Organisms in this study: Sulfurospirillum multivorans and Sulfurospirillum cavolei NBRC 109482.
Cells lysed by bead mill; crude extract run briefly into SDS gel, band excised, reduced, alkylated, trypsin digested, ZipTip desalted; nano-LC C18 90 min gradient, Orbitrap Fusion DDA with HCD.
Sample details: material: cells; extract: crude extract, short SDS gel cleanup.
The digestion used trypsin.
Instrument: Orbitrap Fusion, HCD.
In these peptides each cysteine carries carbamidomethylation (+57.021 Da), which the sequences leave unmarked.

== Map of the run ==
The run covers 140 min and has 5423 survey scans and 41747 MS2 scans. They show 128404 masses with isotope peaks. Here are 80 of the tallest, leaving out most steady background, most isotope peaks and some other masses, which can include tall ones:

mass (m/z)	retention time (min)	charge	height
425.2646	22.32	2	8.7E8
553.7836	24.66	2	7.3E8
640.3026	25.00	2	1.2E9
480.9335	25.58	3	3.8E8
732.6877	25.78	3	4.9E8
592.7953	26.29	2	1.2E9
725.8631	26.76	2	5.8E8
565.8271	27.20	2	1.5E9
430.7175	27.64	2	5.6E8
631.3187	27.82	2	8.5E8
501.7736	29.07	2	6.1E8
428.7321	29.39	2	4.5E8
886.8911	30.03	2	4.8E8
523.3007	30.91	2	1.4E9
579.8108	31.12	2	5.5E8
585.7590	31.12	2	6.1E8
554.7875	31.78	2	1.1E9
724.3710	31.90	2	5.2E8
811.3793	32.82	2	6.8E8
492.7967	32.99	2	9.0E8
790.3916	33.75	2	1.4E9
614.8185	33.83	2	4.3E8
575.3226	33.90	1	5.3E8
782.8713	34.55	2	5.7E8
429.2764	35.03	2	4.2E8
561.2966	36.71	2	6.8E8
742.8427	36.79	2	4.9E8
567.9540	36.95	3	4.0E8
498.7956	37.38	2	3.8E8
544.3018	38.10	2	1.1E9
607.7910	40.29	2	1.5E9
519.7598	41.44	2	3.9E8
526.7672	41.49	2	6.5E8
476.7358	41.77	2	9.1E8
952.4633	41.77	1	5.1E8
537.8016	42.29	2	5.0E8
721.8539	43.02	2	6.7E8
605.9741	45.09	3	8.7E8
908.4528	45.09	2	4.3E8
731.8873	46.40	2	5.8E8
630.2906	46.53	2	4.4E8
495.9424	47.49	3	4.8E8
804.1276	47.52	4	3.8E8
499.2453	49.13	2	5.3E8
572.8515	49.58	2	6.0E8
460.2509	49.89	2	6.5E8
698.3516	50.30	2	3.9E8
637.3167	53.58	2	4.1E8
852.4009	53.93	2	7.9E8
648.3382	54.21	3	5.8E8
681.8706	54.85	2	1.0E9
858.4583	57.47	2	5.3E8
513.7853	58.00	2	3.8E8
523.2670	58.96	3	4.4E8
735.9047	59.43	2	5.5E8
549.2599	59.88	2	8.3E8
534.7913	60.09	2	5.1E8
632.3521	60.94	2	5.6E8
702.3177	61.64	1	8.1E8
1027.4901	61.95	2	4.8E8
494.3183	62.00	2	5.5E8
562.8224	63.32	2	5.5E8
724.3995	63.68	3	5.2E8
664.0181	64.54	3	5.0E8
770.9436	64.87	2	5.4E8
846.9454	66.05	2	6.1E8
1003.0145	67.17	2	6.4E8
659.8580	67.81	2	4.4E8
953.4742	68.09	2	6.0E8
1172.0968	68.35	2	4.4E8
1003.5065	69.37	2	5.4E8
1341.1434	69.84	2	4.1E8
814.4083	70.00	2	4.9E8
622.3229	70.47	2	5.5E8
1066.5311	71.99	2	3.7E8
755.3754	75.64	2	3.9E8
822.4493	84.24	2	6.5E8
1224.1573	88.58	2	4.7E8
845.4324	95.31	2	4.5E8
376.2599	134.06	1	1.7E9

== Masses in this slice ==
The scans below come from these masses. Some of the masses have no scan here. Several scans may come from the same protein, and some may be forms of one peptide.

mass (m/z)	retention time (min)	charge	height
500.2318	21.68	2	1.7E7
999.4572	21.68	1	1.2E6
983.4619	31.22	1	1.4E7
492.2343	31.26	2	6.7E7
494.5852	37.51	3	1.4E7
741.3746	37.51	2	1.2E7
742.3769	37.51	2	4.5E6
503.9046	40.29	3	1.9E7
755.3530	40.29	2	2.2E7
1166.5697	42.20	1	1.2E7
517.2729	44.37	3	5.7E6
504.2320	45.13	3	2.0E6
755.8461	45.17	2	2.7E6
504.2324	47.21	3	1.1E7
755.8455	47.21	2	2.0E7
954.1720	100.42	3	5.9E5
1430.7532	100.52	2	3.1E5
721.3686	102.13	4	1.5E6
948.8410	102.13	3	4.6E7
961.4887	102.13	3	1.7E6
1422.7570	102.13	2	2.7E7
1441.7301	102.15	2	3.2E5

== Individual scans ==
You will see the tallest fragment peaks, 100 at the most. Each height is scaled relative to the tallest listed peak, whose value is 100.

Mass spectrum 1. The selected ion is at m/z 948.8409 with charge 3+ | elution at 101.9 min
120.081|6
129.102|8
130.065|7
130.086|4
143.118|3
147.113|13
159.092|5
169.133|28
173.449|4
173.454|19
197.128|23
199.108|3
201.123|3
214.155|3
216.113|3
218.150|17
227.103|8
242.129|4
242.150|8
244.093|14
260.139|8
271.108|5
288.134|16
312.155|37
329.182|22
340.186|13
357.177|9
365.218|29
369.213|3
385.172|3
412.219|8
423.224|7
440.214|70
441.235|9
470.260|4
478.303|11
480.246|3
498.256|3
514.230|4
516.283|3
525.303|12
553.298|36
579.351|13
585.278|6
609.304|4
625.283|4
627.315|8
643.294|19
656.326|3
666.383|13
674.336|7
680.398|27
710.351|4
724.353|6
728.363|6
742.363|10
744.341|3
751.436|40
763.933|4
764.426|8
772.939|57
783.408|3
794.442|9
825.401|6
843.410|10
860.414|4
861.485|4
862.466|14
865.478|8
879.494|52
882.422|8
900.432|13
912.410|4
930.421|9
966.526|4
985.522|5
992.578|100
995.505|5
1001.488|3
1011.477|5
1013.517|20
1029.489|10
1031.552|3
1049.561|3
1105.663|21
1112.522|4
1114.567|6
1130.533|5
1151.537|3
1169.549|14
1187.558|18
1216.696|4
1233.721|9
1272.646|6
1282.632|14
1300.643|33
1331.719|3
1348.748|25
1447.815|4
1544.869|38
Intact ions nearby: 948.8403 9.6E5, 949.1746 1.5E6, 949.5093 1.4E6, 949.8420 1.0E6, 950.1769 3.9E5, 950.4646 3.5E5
Rank 1: WTPELTSDVTGIPVDQIIQATTLFAK (0.98)
Interpreted peaks: 120.081 (imm. F) | 129.102 (y1-H2O) | 130.086 (y1-NH3) | 147.113 (y1) | 159.092 (imm. W) | 169.133 (internal PV-CO) | 197.128 (internal PV) | 199.108 (internal TP) | 201.123 (y2-NH3) | 214.155 (internal QI-CO) | 218.150 (y2) | 227.103 (internal PE) | 242.150 (internal QI) | 244.093 (internal DQ) | 260.139 (a2) | 288.134 (b2) | 312.155 (internal PVD) | 340.186 (internal PEL) | 357.177 (internal DQI) | 365.218 (y3) | 369.213 (internal TGIP) | 440.214 (internal PVDQ) | 441.235 (internal TPEL) | 470.260 (internal DQII) | 478.303 (y4) | 514.230 (b4) | 553.298 (internal PVDQI) | 579.351 (y5) | 609.304 (b5-H2O) | 627.315 (b5) | 643.294 (internal PELTSD) | 666.383 (internal PVDQII) | 680.398 (y6) | 710.351 (b6-H2O) | 728.363 (b6) | 751.436 (y7) | 763.933 (y14-H2O²⁺) | 764.426 (y14-NH3²⁺) | 772.939 (y14²⁺) | 861.485 (y8-H2O) | 862.466 (y8-NH3) | 879.494 (y8) | 912.410 (b8-H2O) | 930.421 (b8) | 992.578 (y9) | 1001.488 (a9) | 1011.477 (b9-H2O) | 1029.489 (b9) | 1105.663 (y10) | 1112.522 (b10-H2O) | 1130.533 (b10) | 1169.549 (b11-H2O) | 1187.558 (b11) | 1216.696 (y11-NH3) | 1233.721 (y11) | 1272.646 (a12) | 1282.632 (b12-H2O) | 1300.643 (b12) | 1331.719 (y12-NH3) | 1348.748 (y12) | 1447.815 (y13) | 1544.869 (y14)

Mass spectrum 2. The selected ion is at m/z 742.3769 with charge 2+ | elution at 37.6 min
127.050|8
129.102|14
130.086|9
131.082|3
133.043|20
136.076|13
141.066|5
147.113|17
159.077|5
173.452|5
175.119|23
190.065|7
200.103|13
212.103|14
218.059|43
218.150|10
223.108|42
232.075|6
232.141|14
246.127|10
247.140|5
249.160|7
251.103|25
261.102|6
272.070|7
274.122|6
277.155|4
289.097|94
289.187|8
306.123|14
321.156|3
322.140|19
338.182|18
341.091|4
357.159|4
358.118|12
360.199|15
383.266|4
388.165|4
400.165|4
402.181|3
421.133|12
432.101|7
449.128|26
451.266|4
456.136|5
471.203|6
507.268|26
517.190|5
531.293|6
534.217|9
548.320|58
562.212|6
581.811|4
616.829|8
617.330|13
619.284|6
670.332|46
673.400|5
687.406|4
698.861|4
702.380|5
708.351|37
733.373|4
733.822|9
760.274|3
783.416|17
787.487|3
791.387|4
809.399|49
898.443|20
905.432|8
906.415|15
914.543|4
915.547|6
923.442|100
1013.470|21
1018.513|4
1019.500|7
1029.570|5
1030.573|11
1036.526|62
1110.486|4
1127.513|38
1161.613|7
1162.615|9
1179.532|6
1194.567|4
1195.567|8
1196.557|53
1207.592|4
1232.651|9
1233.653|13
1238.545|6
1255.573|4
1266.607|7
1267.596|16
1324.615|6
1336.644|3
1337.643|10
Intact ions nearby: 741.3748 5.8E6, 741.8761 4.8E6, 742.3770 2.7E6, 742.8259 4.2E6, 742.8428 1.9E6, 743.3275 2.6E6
Rank 1: SYAMDQIRVEAAK as its M+2 isotope (0.50)
Interpreted peaks: 129.102 (y1-H2O) | 130.086 (y1-NH3) | 136.076 (imm. Y) | 147.113 (y1) | 218.150 (y2) | 223.108 (a2) | 251.103 (b2) | 289.187 (y3) | 322.140 (b3) | 673.400 (y6) | 914.543 (y8) | 915.547 (y8 M+1) | 1029.570 (y9) | 1030.573 (y9 M+1)

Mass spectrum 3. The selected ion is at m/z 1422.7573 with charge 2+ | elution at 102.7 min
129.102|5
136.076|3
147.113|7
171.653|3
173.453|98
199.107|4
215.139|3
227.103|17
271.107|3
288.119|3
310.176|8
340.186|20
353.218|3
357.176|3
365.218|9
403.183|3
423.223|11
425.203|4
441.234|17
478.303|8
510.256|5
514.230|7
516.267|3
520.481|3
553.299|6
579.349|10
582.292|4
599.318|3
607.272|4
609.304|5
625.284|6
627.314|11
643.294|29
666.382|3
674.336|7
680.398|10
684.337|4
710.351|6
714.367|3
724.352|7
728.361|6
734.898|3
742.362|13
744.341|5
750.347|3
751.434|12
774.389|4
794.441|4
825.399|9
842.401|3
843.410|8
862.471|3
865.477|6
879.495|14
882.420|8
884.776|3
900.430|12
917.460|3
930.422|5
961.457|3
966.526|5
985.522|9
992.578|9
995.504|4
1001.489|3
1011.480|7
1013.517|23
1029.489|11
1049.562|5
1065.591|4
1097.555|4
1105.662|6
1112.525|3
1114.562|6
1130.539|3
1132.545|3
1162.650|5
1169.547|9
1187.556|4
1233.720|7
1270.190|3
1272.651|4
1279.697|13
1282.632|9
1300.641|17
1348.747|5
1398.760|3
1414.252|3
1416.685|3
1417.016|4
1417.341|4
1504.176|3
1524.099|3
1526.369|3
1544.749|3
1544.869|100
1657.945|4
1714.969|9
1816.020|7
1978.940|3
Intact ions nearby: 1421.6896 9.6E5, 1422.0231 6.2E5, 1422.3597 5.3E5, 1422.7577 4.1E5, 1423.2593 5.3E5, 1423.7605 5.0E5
Same neutral mass as scan 1, at another charge. The peaks in common include scan 1's y6, y7, y8, y9, y10, y11, y12 and y14.
Rank 1: WTPELTSDVTGIPVDQIIQATTLFAK (0.98)
Interpreted peaks: 129.102 (y1-H2O) | 147.113 (y1) | 340.186 (internal PEL) | 357.176 (internal DQI) | 365.218 (y3) | 403.183 (internal TSDV) | 441.234 (internal TPEL) | 478.303 (y4) | 514.230 (b4) | 553.299 (internal PVDQI) | 579.349 (y5) | 599.318 (a5) | 609.304 (b5-H2O) | 627.314 (b5) | 643.294 (internal PELTSD) | 666.382 (internal PVDQII) | 680.398 (y6) | 710.351 (b6-H2O) | 728.361 (b6) | 751.434 (y7) | 862.471 (y8-NH3) | 879.495 (y8) | 930.422 (b8) | 992.578 (y9) | 1001.489 (a9) | 1011.480 (b9-H2O) | 1029.489 (b9) | 1105.662 (y10) | 1112.525 (b10-H2O) | 1130.539 (b10) | 1169.547 (b11-H2O) | 1187.556 (b11) | 1233.720 (y11) | 1270.190 (y24-H2O²⁺) | 1272.651 (a12) | 1282.632 (b12-H2O) | 1300.641 (b12) | 1348.747 (y12) | 1414.252 (p-NH3²⁺) | 1544.869 (y14) | 1657.945 (y15) | 1714.969 (y16) | 1816.020 (y17)

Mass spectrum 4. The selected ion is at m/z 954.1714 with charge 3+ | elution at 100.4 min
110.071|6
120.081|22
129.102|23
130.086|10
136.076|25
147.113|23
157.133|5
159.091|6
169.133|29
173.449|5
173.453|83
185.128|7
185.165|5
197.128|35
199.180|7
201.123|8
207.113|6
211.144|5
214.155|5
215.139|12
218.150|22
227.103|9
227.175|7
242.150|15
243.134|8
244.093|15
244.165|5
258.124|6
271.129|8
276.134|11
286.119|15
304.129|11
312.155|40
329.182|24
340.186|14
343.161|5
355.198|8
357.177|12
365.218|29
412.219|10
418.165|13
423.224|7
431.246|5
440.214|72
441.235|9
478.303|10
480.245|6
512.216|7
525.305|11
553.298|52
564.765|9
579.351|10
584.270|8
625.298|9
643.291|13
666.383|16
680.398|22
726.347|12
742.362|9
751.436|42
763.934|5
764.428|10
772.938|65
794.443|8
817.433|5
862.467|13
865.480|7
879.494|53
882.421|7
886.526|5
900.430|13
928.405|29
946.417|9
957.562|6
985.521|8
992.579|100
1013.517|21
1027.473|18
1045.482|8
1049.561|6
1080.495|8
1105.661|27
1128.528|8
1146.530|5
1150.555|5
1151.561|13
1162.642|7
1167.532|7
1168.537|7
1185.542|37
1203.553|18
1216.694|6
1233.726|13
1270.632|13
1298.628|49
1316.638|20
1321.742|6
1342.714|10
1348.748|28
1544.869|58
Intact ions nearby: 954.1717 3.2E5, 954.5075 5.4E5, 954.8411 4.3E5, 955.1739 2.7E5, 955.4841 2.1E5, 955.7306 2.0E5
Relative to scan 1, this peptide measures about 15.99 Da heavier. The peaks in common include that scan's y7, y8, y9, y10, y11, y12, y14 and y14²⁺. Shifted by that mass: scan 1's b2 to 304.129, b8 to 946.417, b9 to 1045.482, b10 to 1146.530, b11 to 1203.553.
Rank 1: W(+15.99)TPELTSDVTGIPVDQIIQATTLFAK (0.70)
Interpreted peaks: 120.081 (imm. F) | 129.102 (y1-H2O) | 130.086 (y1-NH3) | 147.113 (y1) | 159.091 (imm. W) | 169.133 (internal PV-CO) | 197.128 (internal PV) | 199.180 (internal II-CO) | 201.123 (y2-NH3) | 211.144 (internal IP) | 214.155 (internal QI-CO) | 215.139 (internal LT) | 218.150 (y2) | 227.103 (internal PE) | 227.175 (internal II) | 242.150 (internal QI) | 243.134 (internal EL) | 244.093 (internal DQ) | 276.134 (a2) | 286.119 (b2-H2O) | 304.129 (b2) | 312.155 (internal PVD) | 340.186 (internal PEL) | 343.161 (internal VDQ) | 357.177 (internal DQI) | 365.218 (y3) | 431.246 (y8-H2O²⁺) | 440.214 (internal PVDQ) | 441.235 (internal TPEL) | 478.303 (y4) | 512.216 (b4-H2O) | 553.298 (internal PVDQI) | 579.351 (y5) | 625.298 (b5-H2O) | 643.291 (internal PELTSD) | 666.383 (internal PVDQII) | 680.398 (y6) | 726.347 (b6-H2O) | 751.436 (y7) | 763.934 (y14-H2O²⁺) | 764.428 (y14-NH3²⁺) | 772.938 (y14²⁺) | 862.467 (y8-NH3) | 879.494 (y8) | 928.405 (b8-H2O) | 946.417 (b8) | 992.579 (y9) | 1027.473 (b9-H2O) | 1045.482 (b9) | 1105.661 (y10) | 1128.528 (b10-H2O) | 1146.530 (b10) | 1185.542 (b11-H2O) | 1203.553 (b11) | 1216.694 (y11-NH3) | 1233.726 (y11) | 1298.628 (b12-H2O) | 1316.638 (b12) | 1348.748 (y12) | 1544.869 (y14)

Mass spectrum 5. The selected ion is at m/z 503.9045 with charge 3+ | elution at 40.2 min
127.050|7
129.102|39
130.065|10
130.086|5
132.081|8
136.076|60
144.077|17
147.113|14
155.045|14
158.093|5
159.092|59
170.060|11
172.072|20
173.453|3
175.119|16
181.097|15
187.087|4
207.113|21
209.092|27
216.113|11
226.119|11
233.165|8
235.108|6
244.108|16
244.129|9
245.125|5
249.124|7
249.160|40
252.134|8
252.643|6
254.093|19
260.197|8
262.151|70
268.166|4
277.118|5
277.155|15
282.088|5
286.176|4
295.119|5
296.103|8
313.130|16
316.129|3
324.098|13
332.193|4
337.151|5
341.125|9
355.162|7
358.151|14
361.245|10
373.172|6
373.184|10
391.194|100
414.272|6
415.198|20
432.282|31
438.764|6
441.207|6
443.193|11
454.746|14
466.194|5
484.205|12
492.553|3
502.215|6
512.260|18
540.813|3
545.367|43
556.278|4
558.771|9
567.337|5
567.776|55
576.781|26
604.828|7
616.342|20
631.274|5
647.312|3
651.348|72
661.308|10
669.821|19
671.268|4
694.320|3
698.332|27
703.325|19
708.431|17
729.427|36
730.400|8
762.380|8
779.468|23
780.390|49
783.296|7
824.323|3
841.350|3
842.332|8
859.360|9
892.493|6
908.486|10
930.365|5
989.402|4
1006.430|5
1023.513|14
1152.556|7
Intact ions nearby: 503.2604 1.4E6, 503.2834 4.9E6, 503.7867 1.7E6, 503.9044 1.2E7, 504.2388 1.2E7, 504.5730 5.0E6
Rank 1: NGWEDKEFIESR (0.99)
Interpreted peaks: 144.077 (a2) | 155.045 (b2-NH3) | 158.093 (y1-NH3) | 159.092 (imm. W) | 172.072 (b2) | 175.119 (y1) | 216.113 (internal GW-CO) | 244.108 (internal GW) | 244.129 (y4-NH3²⁺) | 245.125 (y2-NH3) | 249.124 (internal EF-CO) | 252.643 (y4²⁺) | 262.151 (y2) | 277.118 (internal EF) | 316.129 (internal WE) | 341.125 (b3-NH3) | 355.162 (internal EDK-H2O) | 358.151 (b3) | 373.172 (internal EDK) | 373.184 (y3-H2O) | 391.194 (y3) | 454.746 (y7²⁺) | 502.215 (internal EDKE) | 512.260 (y8²⁺) | 567.776 (y9-H2O²⁺) | 576.781 (y9²⁺) | 651.348 (y5) | 661.308 (y10-NH3²⁺) | 669.821 (y10²⁺) | 698.332 (y11²⁺) | 762.380 (y6-H2O) | 780.390 (y6) | 841.350 (b7-H2O) | 842.332 (b7-NH3) | 859.360 (b7) | 908.486 (y7) | 989.402 (b8-NH3) | 1006.430 (b8) | 1023.513 (y8) | 1152.556 (y9)
Probably co-isolated: LYLGNLNAK/2 at m/z 503.29, with 147.113 (y1) | 277.155 (b2) | 332.193 (y3) | 616.342 (y6) | 729.427 (y7) | 892.493 (y8)

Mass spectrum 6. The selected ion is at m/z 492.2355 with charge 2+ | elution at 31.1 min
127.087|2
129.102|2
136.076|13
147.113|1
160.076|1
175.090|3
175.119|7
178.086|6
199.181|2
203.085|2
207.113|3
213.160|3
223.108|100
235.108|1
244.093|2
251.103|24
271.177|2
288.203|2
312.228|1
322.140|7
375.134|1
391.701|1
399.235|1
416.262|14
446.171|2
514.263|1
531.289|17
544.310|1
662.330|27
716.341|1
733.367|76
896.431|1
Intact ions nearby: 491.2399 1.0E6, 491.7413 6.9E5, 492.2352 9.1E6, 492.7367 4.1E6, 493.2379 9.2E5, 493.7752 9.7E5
Rank 1: SYAMDQIR (0.99)
Interpreted peaks: 136.076 (imm. Y) | 175.090 (internal AM-CO) | 175.119 (y1) | 203.085 (internal AM) | 207.113 (internal YA-CO) | 223.108 (a2) | 235.108 (internal YA) | 244.093 (internal DQ) | 251.103 (b2) | 271.177 (y2-NH3) | 288.203 (y2) | 322.140 (b3) | 375.134 (internal MDQ) | 399.235 (y3-NH3) | 416.262 (y3) | 446.171 (internal AMDQ) | 514.263 (y4-NH3) | 531.289 (y4) | 662.330 (y5) | 716.341 (y6-NH3) | 733.367 (y6) | 896.431 (y7)

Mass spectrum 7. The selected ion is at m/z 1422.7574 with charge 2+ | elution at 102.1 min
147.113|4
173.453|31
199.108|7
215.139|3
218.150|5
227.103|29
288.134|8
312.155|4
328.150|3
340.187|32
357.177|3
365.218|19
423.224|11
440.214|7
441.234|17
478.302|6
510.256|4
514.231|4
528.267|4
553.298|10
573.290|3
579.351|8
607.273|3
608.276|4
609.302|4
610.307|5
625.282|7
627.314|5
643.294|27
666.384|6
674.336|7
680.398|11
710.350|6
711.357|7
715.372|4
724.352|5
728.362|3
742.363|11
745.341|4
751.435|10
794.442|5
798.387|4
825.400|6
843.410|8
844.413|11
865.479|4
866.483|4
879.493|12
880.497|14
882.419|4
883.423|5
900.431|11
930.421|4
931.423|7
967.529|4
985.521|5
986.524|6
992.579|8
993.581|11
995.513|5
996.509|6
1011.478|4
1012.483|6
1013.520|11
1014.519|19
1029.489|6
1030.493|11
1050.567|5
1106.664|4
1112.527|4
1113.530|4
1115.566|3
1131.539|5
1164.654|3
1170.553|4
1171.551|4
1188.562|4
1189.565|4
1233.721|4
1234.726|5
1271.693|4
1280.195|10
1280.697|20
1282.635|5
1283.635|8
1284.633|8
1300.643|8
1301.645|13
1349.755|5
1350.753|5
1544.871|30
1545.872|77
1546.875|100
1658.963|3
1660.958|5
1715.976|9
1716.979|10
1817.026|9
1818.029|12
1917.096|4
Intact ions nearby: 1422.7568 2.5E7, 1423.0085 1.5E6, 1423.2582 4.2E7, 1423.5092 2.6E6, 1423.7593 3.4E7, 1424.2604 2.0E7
Same precursor as scan 3. Shared peaks include scan 3's y4, y5, y6, y7, y8, y9, y11 and y14.
Rank 1: WTPELTSDVTGIPVDQIIQATTLFAK (0.99)
Interpreted peaks: 147.113 (y1) | 218.150 (y2) | 288.134 (b2) | 365.218 (y3) | 478.302 (y4) | 514.231 (b4) | 579.351 (y5) | 609.302 (b5-H2O) | 627.314 (b5) | 680.398 (y6) | 710.350 (b6-H2O) | 728.362 (b6) | 751.435 (y7) | 879.493 (y8) | 930.421 (b8) | 992.579 (y9) | 1011.478 (b9-H2O) | 1012.483 (b9-H2O M+1) | 1029.489 (b9) | 1050.567 (y20-NH3²⁺) | 1112.527 (b10-H2O) | 1113.530 (b10-H2O M+1) | 1233.721 (y11) | 1234.726 (y11 M+1) | 1282.635 (b12-H2O) | 1300.643 (b12) | 1544.871 (y14)

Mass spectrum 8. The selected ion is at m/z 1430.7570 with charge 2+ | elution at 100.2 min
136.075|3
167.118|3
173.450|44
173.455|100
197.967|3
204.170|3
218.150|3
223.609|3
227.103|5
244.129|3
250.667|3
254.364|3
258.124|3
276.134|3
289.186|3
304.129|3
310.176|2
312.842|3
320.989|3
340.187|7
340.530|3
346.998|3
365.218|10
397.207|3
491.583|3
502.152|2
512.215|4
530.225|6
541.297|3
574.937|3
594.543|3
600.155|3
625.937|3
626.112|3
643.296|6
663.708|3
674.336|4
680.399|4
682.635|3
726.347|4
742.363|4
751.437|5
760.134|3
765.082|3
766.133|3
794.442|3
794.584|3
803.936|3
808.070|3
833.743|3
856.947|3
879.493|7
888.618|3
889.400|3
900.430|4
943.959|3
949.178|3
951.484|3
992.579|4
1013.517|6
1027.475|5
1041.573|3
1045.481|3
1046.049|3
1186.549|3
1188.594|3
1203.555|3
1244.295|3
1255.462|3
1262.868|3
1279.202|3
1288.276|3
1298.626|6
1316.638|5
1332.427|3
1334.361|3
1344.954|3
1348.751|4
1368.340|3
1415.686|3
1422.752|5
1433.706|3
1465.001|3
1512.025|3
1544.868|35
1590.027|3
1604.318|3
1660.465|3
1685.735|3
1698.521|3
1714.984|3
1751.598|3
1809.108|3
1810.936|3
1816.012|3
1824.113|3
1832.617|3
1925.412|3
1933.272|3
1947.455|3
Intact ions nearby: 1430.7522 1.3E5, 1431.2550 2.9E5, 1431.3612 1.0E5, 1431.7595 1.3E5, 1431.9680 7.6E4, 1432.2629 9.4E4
Against scan 1, this peptide measures about 16.00 Da heavier. Shared peaks include scan 1's y2, y3, y6, y7, y8, y9, y12 and y14. Moved by the same mass: that scan's b2 to 304.129, b4 to 530.225, b9 to 1045.481, b11 to 1203.555, b12 to 1316.638.
Rank 1: W(+15.99)TPELTSDVTGIPVDQIIQATTLFAK (0.75)
Interpreted peaks: 218.150 (y2) | 276.134 (a2) | 304.129 (b2) | 340.187 (internal PEL) | 365.218 (y3) | 512.215 (b4-H2O) | 530.225 (b4) | 643.296 (internal PELTSD) | 680.399 (y6) | 726.347 (b6-H2O) | 751.437 (y7) | 879.493 (y8) | 992.579 (y9) | 1027.475 (b9-H2O) | 1045.481 (b9) | 1203.555 (b11) | 1279.202 (y24²⁺) | 1298.626 (b12-H2O) | 1316.638 (b12) | 1348.751 (y12) | 1544.868 (y14) | 1714.984 (y16) | 1816.012 (y17)

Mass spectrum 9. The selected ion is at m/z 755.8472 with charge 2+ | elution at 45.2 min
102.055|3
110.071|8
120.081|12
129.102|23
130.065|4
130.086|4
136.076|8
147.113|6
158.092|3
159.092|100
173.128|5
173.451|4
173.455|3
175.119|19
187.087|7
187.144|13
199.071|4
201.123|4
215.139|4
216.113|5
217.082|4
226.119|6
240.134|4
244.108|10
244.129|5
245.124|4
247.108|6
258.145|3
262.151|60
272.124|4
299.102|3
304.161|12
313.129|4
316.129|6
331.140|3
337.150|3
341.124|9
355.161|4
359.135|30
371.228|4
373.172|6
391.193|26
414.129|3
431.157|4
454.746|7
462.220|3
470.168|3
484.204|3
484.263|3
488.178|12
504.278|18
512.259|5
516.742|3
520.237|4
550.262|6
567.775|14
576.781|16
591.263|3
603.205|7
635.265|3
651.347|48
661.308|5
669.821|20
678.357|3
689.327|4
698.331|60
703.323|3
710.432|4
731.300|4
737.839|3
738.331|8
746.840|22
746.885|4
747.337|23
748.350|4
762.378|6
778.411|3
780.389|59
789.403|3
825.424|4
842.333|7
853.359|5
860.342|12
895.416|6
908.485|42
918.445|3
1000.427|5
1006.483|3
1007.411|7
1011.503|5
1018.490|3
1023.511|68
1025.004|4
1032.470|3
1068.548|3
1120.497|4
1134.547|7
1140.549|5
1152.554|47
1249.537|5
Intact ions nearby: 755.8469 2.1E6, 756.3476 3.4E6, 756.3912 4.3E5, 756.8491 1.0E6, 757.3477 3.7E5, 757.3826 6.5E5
Against scan 5, this peptide measures about 0.99 Da heavier. Recurring here: that scan's y7, y7²⁺, y8, y8²⁺, y9, y9²⁺, y10²⁺ and y11²⁺. Shifted by that mass: scan 5's b3 to 359.135, b7 to 860.342, b8 to 1007.411.
Rank 1: N(+0.98)GWEDKEFIESR (0.99)
Interpreted peaks: 102.055 (imm. E) | 120.081 (imm. F) | 158.092 (y1-NH3) | 159.092 (imm. W) | 175.119 (y1) | 199.071 (internal ES-H2O) | 216.113 (internal GW-CO) | 217.082 (internal ES) | 240.134 (internal KE-H2O) | 244.108 (internal GW) | 244.129 (internal DK) | 245.124 (y2-NH3) | 258.145 (internal KE) | 262.151 (y2) | 316.129 (internal WE) | 331.140 (a3) | 341.124 (b3-H2O) | 355.161 (internal EDK-H2O) | 359.135 (b3) | 373.172 (internal EDK) | 391.193 (y3) | 431.157 (internal WED) | 454.746 (y7²⁺) | 470.168 (b4-H2O) | 488.178 (b4) | 504.278 (y4) | 512.259 (y8²⁺) | 520.237 (internal DKEF) | 567.775 (y9-H2O²⁺) | 576.781 (y9²⁺) | 603.205 (b5) | 651.347 (y5) | 661.308 (y10-NH3²⁺) | 669.821 (y10²⁺) | 689.327 (y11-H2O²⁺) | 698.331 (y11²⁺) | 731.300 (b6) | 746.840 (p-H2O²⁺) | 747.337 (p-NH3²⁺) | 762.378 (y6-H2O) | 780.389 (y6) | 842.333 (b7-H2O) | 860.342 (b7) | 908.485 (y7) | 1006.483 (y8-NH3) | 1007.411 (b8) | 1023.511 (y8) | 1120.497 (b9) | 1134.547 (y9-H2O) | 1152.554 (y9) | 1249.537 (b10)

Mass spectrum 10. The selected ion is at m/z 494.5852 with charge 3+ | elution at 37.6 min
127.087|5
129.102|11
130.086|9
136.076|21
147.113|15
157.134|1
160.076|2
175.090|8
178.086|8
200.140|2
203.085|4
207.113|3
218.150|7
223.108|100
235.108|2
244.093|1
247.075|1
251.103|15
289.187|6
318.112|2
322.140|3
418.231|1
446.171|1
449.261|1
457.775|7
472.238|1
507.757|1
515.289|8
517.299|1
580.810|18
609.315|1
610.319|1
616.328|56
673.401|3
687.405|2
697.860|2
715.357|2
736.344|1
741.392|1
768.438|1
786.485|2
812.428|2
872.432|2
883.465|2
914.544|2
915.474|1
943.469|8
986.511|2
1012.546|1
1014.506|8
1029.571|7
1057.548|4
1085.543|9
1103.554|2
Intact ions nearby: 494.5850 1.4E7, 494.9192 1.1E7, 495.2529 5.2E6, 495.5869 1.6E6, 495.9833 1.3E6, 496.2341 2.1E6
Relative to scan 6, the neutral mass is about 498.28 Da heavier. Recurring here: scan 6's b2 and b3. Moved by the same mass: scan 6's y1 to 673.401 (y6 here), y2 to 786.485 (y7 here), y3 to 914.544 (y8 here), y4 to 1029.571 (y9 here).
Rank 1: SYAMDQIRVEAAK (0.99)
Interpreted peaks: 129.102 (y1-H2O) | 130.086 (y1-NH3) | 136.076 (imm. Y) | 147.113 (y1) | 175.090 (internal AM-CO) | 200.140 (y2-H2O) | 203.085 (internal AM) | 207.113 (internal YA-CO) | 218.150 (y2) | 223.108 (a2) | 235.108 (internal YA) | 244.093 (internal DQ) | 247.075 (internal MD) | 251.103 (b2) | 289.187 (y3) | 318.112 (internal AMD) | 322.140 (b3) | 418.231 (y4) | 446.171 (internal AMDQ) | 449.261 (y8-NH3²⁺) | 457.775 (y8²⁺) | 515.289 (y9²⁺) | 517.299 (y5) | 580.810 (y10²⁺) | 616.328 (y11²⁺) | 673.401 (y6) | 697.860 (y12²⁺) | 786.485 (y7) | 914.544 (y8) | 1012.546 (y9-NH3) | 1029.571 (y9)

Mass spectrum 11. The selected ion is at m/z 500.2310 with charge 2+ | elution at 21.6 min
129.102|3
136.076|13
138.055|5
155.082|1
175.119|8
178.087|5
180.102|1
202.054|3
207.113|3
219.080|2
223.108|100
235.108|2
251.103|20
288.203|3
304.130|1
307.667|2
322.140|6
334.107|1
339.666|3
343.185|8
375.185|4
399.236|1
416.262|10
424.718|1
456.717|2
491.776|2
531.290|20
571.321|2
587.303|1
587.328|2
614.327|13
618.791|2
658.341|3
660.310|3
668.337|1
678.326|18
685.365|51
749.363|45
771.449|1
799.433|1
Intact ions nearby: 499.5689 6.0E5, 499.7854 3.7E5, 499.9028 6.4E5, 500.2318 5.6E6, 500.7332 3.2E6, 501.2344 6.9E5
Compared with scan 6, the neutral mass is about 15.99 Da heavier. Recurring here: that scan's b2, b3, y1, y2, y3 and y4. Shifted by that mass: scan 6's y5 to 678.326, y6 to 749.363.
Rank 1: SYAM(+15.99)DQIR (0.99)
Interpreted peaks: 136.076 (imm. Y) | 175.119 (y1) | 207.113 (internal YA-CO) | 219.080 (internal AM(+15.99)) | 223.108 (a2) | 235.108 (internal YA) | 251.103 (b2) | 288.203 (y2) | 304.130 (b3-H2O) | 307.667 (y5-CH4SO²⁺) | 322.140 (b3) | 334.107 (internal AM(+15.99)D) | 339.666 (y5²⁺) | 343.185 (y6-CH4SO²⁺) | 375.185 (y6²⁺) | 399.236 (y3-NH3) | 416.262 (y3) | 424.718 (y7-CH4SO²⁺) | 456.717 (y7²⁺) | 531.290 (y4) | 614.327 (y5-CH4SO) | 660.310 (y5-H2O) | 678.326 (y5) | 685.365 (y6-CH4SO) | 749.363 (y6)

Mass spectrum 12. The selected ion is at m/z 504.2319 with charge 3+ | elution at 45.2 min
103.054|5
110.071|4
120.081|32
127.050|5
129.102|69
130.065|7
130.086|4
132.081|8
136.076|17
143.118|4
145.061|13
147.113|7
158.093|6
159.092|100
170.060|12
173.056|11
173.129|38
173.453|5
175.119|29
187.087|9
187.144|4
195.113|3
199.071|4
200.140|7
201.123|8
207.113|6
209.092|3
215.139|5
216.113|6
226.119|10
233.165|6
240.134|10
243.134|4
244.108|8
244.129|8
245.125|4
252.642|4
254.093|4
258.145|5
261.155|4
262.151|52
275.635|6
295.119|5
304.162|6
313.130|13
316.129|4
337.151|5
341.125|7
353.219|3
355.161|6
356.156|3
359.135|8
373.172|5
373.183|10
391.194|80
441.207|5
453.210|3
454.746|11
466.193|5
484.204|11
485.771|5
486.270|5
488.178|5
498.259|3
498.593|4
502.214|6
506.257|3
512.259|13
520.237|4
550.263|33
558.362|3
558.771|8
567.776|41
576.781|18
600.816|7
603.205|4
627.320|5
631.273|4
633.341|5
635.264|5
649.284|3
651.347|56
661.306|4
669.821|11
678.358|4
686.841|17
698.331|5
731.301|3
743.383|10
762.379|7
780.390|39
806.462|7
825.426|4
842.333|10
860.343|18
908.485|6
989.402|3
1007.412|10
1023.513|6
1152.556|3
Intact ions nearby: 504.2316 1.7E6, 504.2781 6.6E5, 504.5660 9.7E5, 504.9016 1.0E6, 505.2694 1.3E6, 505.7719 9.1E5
The same neutral mass as scan 9, at another charge and at about the same time. Shared peaks include that scan's y7, y7²⁺, y8, y8²⁺, y9, y9²⁺, y10²⁺ and y11²⁺.
Rank 1: N(+0.98)GWEDKEFIESR (0.99)
Interpreted peaks: 120.081 (imm. F) | 145.061 (a2) | 158.093 (y1-NH3) | 159.092 (imm. W) | 173.056 (b2) | 175.119 (y1) | 215.139 (internal IE-CO) | 216.113 (internal GW-CO) | 240.134 (internal KE-H2O) | 243.134 (internal IE) | 244.108 (internal GW) | 244.129 (y4-NH3²⁺) | 245.125 (y2-NH3) | 252.642 (y4²⁺) | 258.145 (internal KE) | 262.151 (y2) | 316.129 (internal WE) | 341.125 (b3-H2O) | 355.161 (internal EDK-H2O) | 359.135 (b3) | 373.172 (internal EDK) | 373.183 (y3-H2O) | 391.194 (y3) | 454.746 (y7²⁺) | 486.270 (y4-H2O) | 488.178 (b4) | 502.214 (internal EDKE) | 512.259 (y8²⁺) | 520.237 (internal DKEF) | 567.776 (y9-H2O²⁺) | 576.781 (y9²⁺) | 603.205 (b5) | 633.341 (y5-H2O) | 651.347 (y5) | 661.306 (y10-NH3²⁺) | 669.821 (y10²⁺) | 698.331 (y11²⁺) | 731.301 (b6) | 762.379 (y6-H2O) | 780.390 (y6) | 842.333 (b7-H2O) | 860.343 (b7) | 908.485 (y7) | 989.402 (b8-H2O) | 1007.412 (b8) | 1023.513 (y8) | 1152.556 (y9)

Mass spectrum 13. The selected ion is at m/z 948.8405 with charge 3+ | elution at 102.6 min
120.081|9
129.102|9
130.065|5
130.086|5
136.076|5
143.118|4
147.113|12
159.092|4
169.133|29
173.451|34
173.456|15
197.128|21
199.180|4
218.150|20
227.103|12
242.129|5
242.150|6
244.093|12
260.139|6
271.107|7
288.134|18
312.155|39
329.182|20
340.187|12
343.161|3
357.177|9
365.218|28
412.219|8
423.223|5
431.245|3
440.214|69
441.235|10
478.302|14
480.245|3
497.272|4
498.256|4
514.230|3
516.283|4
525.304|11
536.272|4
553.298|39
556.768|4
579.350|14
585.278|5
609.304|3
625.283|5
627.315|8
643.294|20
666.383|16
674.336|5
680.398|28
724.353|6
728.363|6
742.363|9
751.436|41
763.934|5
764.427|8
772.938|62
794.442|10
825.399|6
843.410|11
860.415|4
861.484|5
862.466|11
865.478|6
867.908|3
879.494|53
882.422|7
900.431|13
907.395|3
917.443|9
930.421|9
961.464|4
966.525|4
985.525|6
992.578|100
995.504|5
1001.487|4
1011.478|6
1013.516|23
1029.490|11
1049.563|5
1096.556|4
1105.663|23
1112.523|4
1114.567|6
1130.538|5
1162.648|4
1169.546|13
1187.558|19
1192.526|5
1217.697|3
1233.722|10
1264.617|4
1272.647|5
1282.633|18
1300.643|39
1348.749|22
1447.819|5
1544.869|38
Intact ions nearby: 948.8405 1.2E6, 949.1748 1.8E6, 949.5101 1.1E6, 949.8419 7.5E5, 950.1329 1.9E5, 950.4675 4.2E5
The same neutral mass as scan 3, in a different charge state and at about the same time. Shared peaks include scan 3's y6, y7, y8, y9, y10, y11, y12 and y14.
Rank 1: WTPELTSDVTGIPVDQIIQATTLFAK (0.98)
Interpreted peaks: 120.081 (imm. F) | 129.102 (y1-H2O) | 130.086 (y1-NH3) | 147.113 (y1) | 159.092 (imm. W) | 169.133 (internal PV-CO) | 197.128 (internal PV) | 218.150 (y2) | 227.103 (internal PE) | 242.150 (internal QI) | 244.093 (internal DQ) | 260.139 (a2) | 288.134 (b2) | 312.155 (internal PVD) | 340.187 (internal PEL) | 343.161 (internal VDQ) | 357.177 (internal DQI) | 365.218 (y3) | 431.245 (y8-H2O²⁺) | 440.214 (internal PVDQ) | 441.235 (internal TPEL) | 478.302 (y4) | 514.230 (b4) | 553.298 (internal PVDQI) | 579.350 (y5) | 609.304 (b5-H2O) | 627.315 (b5) | 643.294 (internal PELTSD) | 666.383 (internal PVDQII) | 680.398 (y6) | 728.363 (b6) | 751.436 (y7) | 763.934 (y14-H2O²⁺) | 764.427 (y14-NH3²⁺) | 772.938 (y14²⁺) | 861.484 (y8-H2O) | 862.466 (y8-NH3) | 879.494 (y8) | 930.421 (b8) | 992.578 (y9) | 1011.478 (b9-H2O) | 1029.490 (b9) | 1105.663 (y10) | 1112.523 (b10-H2O) | 1130.538 (b10) | 1169.546 (b11-H2O) | 1187.558 (b11) | 1233.722 (y11) | 1272.647 (a12) | 1282.633 (b12-H2O) | 1300.643 (b12) | 1348.749 (y12) | 1447.819 (y13) | 1544.869 (y14)

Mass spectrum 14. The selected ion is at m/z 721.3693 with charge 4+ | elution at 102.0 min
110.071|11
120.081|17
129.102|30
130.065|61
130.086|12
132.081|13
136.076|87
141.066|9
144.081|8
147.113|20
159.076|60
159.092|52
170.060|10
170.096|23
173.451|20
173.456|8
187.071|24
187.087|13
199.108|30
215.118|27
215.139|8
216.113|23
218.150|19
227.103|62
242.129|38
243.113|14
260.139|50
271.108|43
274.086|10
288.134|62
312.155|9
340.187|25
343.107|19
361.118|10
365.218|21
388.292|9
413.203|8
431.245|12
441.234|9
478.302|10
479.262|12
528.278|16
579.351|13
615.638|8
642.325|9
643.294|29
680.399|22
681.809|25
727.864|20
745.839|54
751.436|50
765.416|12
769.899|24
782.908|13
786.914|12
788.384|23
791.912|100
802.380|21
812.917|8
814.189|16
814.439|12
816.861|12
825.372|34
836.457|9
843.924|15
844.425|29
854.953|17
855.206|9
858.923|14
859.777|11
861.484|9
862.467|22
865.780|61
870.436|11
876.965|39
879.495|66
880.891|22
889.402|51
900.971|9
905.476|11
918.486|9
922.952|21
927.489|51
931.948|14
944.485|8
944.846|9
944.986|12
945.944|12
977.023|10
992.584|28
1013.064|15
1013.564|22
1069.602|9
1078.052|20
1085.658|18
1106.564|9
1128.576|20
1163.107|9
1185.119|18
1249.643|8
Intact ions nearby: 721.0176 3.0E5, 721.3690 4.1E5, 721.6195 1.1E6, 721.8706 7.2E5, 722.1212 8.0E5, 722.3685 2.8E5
Relative to scan 1, the neutral mass is about 37.95 Da heavier. The peaks in common include that scan's y2, y3, y4, y5, y6, y7, y8 and y9. Shifted by that mass, divided by the ion's charge: that scan's y14²⁺ to 791.912.
Rank 1: WTPELTSDVTGIPVDQIIQATTLFAK + a calcium ion in place of two protons (+37.947 Da) (site open) (0.90)
Interpreted peaks: 120.081 (imm. F) | 129.102 (y1-H2O) | 130.086 (y1-NH3) | 147.113 (y1) | 159.092 (imm. W) | 218.150 (y2) | 260.139 (a2) | 288.134 (b2) | 340.187 (internal PEL) | 365.218 (y3) | 431.245 (y8-H2O²⁺) | 441.234 (internal TPEL) | 478.302 (y4) | 579.351 (y5) | 643.294 (internal PELTSD) | 680.399 (y6) | 751.436 (y7) | 782.908 (y14-H2O²⁺) | 791.912 (y14²⁺) | 861.484 (y8-H2O) | 862.467 (y8-NH3) | 876.965 (y16²⁺) | 879.495 (y8) | 918.486 (y17-H2O²⁺) | 927.489 (y17²⁺) | 977.023 (y18²⁺) | 992.584 (y9) | 1078.052 (y20²⁺) | 1128.576 (y21²⁺) | 1185.119 (y22²⁺) | 1249.643 (y23²⁺)

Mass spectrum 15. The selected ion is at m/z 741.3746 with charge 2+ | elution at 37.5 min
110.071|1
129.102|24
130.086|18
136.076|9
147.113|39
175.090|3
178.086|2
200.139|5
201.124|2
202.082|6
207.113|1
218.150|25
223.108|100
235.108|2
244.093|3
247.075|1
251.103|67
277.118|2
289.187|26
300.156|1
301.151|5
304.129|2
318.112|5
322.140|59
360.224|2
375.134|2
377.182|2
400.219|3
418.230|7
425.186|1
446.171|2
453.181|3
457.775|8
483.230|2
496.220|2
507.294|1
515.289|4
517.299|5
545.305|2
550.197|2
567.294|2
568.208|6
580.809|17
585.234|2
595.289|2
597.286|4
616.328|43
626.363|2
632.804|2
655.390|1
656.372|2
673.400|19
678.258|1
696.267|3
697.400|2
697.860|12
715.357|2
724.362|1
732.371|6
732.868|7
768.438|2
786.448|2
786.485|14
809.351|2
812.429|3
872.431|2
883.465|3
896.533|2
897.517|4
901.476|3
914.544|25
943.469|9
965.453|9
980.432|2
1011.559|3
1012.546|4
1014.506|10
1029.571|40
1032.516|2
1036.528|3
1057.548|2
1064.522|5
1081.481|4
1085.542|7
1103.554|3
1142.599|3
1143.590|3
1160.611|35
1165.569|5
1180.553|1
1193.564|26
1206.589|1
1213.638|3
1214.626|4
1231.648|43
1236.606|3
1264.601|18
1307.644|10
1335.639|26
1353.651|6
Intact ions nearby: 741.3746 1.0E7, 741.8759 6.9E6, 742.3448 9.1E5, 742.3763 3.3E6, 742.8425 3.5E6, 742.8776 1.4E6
The same neutral mass as scan 10, at another charge and at about the same time. Shared peaks include scan 10's y7, y8, y8²⁺, y9, y9²⁺, y10²⁺, y11²⁺ and y12²⁺.
Rank 1: SYAMDQIRVEAAK (0.99)
Interpreted peaks: 129.102 (y1-H2O) | 130.086 (y1-NH3) | 136.076 (imm. Y) | 147.113 (y1) | 200.139 (y2-H2O) | 201.124 (y2-NH3) | 207.113 (internal YA-CO) | 218.150 (y2) | 223.108 (a2) | 235.108 (internal YA) | 244.093 (internal DQ) | 247.075 (internal MD) | 251.103 (b2) | 289.187 (y3) | 300.156 (internal VEA) | 304.129 (b3-H2O) | 318.112 (internal AMD) | 322.140 (b3) | 375.134 (internal MDQ) | 400.219 (y4-H2O) | 418.230 (y4) | 425.186 (a4) | 446.171 (internal AMDQ) | 453.181 (b4) | 457.775 (y8²⁺) | 483.230 (b8²⁺) | 515.289 (y9²⁺) | 517.299 (y5) | 550.197 (b5-H2O) | 568.208 (b5) | 580.809 (y10²⁺) | 597.286 (b10²⁺) | 616.328 (y11²⁺) | 632.804 (b11²⁺) | 655.390 (y6-H2O) | 656.372 (y6-NH3) | 673.400 (y6) | 678.258 (b6-H2O) | 696.267 (b6) | 697.860 (y12²⁺) | 732.371 (p-H2O²⁺) | 732.868 (p-NH3²⁺) | 786.485 (y7) | 809.351 (b7) | 896.533 (y8-H2O) | 897.517 (y8-NH3) | 914.544 (y8) | 965.453 (b8) | 1011.559 (y9-H2O) | 1012.546 (y9-NH3) | 1029.571 (y9) | 1036.528 (a9) | 1064.522 (b9) | 1142.599 (y10-H2O) | 1143.590 (y10-NH3) | 1160.611 (y10) | 1165.569 (a10) | 1193.564 (b10) | 1213.638 (y11-H2O) | 1214.626 (y11-NH3) | 1231.648 (y11) | 1236.606 (a11) | 1264.601 (b11) | 1307.644 (a12) | 1335.639 (b12)

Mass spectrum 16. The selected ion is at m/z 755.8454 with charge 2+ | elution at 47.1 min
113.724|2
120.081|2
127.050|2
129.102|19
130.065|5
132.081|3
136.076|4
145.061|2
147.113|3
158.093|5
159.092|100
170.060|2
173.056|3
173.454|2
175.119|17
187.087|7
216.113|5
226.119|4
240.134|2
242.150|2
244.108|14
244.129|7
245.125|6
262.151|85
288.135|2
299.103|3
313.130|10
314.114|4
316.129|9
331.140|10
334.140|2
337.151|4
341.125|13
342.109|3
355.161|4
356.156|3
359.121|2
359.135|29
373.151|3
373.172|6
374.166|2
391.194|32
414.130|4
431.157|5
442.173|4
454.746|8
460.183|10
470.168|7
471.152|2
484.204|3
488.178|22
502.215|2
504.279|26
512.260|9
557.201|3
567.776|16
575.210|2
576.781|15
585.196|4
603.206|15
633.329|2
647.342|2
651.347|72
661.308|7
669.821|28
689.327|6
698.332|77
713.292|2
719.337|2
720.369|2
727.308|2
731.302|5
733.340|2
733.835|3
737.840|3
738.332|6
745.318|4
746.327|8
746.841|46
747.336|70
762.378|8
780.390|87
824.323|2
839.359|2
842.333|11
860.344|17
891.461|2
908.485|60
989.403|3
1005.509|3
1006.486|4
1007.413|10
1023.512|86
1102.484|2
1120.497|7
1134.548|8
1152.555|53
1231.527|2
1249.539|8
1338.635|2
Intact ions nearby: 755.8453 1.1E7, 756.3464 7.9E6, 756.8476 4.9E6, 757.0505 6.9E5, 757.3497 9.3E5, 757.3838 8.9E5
The same neutral mass as scan 12, at another charge, but 2 min later. Shared peaks include scan 12's y7, y7²⁺, y8, y8²⁺, y9, y9²⁺, y10²⁺ and y11²⁺.
Rank 1: N(+0.98)GWEDKEFIESR (0.99)
Interpreted peaks: 120.081 (imm. F) | 145.061 (a2) | 158.093 (y1-NH3) | 159.092 (imm. W) | 173.056 (b2) | 175.119 (y1) | 216.113 (internal GW-CO) | 244.108 (internal GW) | 244.129 (internal DK) | 245.125 (y2-NH3) | 262.151 (y2) | 288.135 (internal WE-CO) | 316.129 (internal WE) | 331.140 (a3) | 341.125 (b3-H2O) | 342.109 (b3-NH3) | 355.161 (internal EDK-H2O) | 359.135 (b3) | 373.151 (internal GWE) | 373.172 (internal EDK) | 374.166 (y3-NH3) | 391.194 (y3) | 431.157 (internal WED) | 454.746 (y7²⁺) | 460.183 (a4) | 470.168 (b4-H2O) | 471.152 (b4-NH3) | 488.178 (b4) | 502.215 (internal EDKE) | 504.279 (y4) | 512.260 (y8²⁺) | 567.776 (y9-H2O²⁺) | 575.210 (a5) | 576.781 (y9²⁺) | 585.196 (b5-H2O) | 603.206 (b5) | 651.347 (y5) | 661.308 (y10-NH3²⁺) | 669.821 (y10²⁺) | 689.327 (y11-H2O²⁺) | 698.332 (y11²⁺) | 713.292 (b6-H2O) | 731.302 (b6) | 746.841 (p-H2O²⁺) | 747.336 (p-NH3²⁺) | 762.378 (y6-H2O) | 780.390 (y6) | 842.333 (b7-H2O) | 860.344 (b7) | 891.461 (y7-NH3) | 908.485 (y7) | 989.403 (b8-H2O) | 1005.509 (y8-H2O) | 1006.486 (y8-NH3) | 1007.413 (b8) | 1023.512 (y8) | 1102.484 (b9-H2O) | 1120.497 (b9) | 1134.548 (y9-H2O) | 1152.555 (y9) | 1231.527 (b10-H2O) | 1249.539 (b10) | 1338.635 (y10)

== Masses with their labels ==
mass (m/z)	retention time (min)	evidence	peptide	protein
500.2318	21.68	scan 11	SYAM(+15.99)DQIR	fdhA3
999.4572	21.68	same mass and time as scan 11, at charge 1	SYAM(+15.99)DQIR	fdhA3
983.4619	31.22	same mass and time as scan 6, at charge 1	SYAMDQIR	fdhA3
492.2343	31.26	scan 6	SYAMDQIR	fdhA3
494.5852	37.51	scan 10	SYAMDQIRVEAAK	fdhA3
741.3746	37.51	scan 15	SYAMDQIRVEAAK	fdhA3
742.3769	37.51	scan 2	SYAMDQIRVEAAK as its M+2 isotope (uncertain)	fdhA3, if the peptide is right
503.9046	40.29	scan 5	NGWEDKEFIESR	fdhA3
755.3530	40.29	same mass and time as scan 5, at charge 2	NGWEDKEFIESR	fdhA3
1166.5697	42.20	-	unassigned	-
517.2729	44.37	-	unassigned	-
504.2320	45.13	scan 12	N(+0.98)GWEDKEFIESR	fdhA3
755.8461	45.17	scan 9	N(+0.98)GWEDKEFIESR	fdhA3
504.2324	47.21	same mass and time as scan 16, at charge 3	N(+0.98)GWEDKEFIESR	fdhA3
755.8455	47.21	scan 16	N(+0.98)GWEDKEFIESR	fdhA3
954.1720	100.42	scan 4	W(+15.99)TPELTSDVTGIPVDQIIQATTLFAK (uncertain)	fdhA3, if the peptide is right
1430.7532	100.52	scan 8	W(+15.99)TPELTSDVTGIPVDQIIQATTLFAK (uncertain)	fdhA3, if the peptide is right
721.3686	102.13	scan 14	WTPELTSDVTGIPVDQIIQATTLFAK plus a calcium ion in place of two protons (+37.947 Da), site not determined	fdhA3
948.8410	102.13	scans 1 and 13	WTPELTSDVTGIPVDQIIQATTLFAK	fdhA3
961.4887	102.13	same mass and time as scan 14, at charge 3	WTPELTSDVTGIPVDQIIQATTLFAK with a calcium ion in place of two protons (+37.947 Da); the site is not settled	fdhA3
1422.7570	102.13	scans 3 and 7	WTPELTSDVTGIPVDQIIQATTLFAK	fdhA3
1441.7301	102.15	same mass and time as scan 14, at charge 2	WTPELTSDVTGIPVDQIIQATTLFAK, carrying a calcium ion in place of two protons (+37.947 Da) at an undetermined site	fdhA3

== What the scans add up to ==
- Scans 1, 3, 5, 6, 7, 9, 10, 11, 12, 13, 14, 15 and 16: 4 peptides of Formate dehydrogenase, catalytic subunit alpha FdhA (fdhA3, A0AA86AQU3). These scans cover residues 285-335 of its 945 residues. Scans 2, 4 and 8 may belong here too.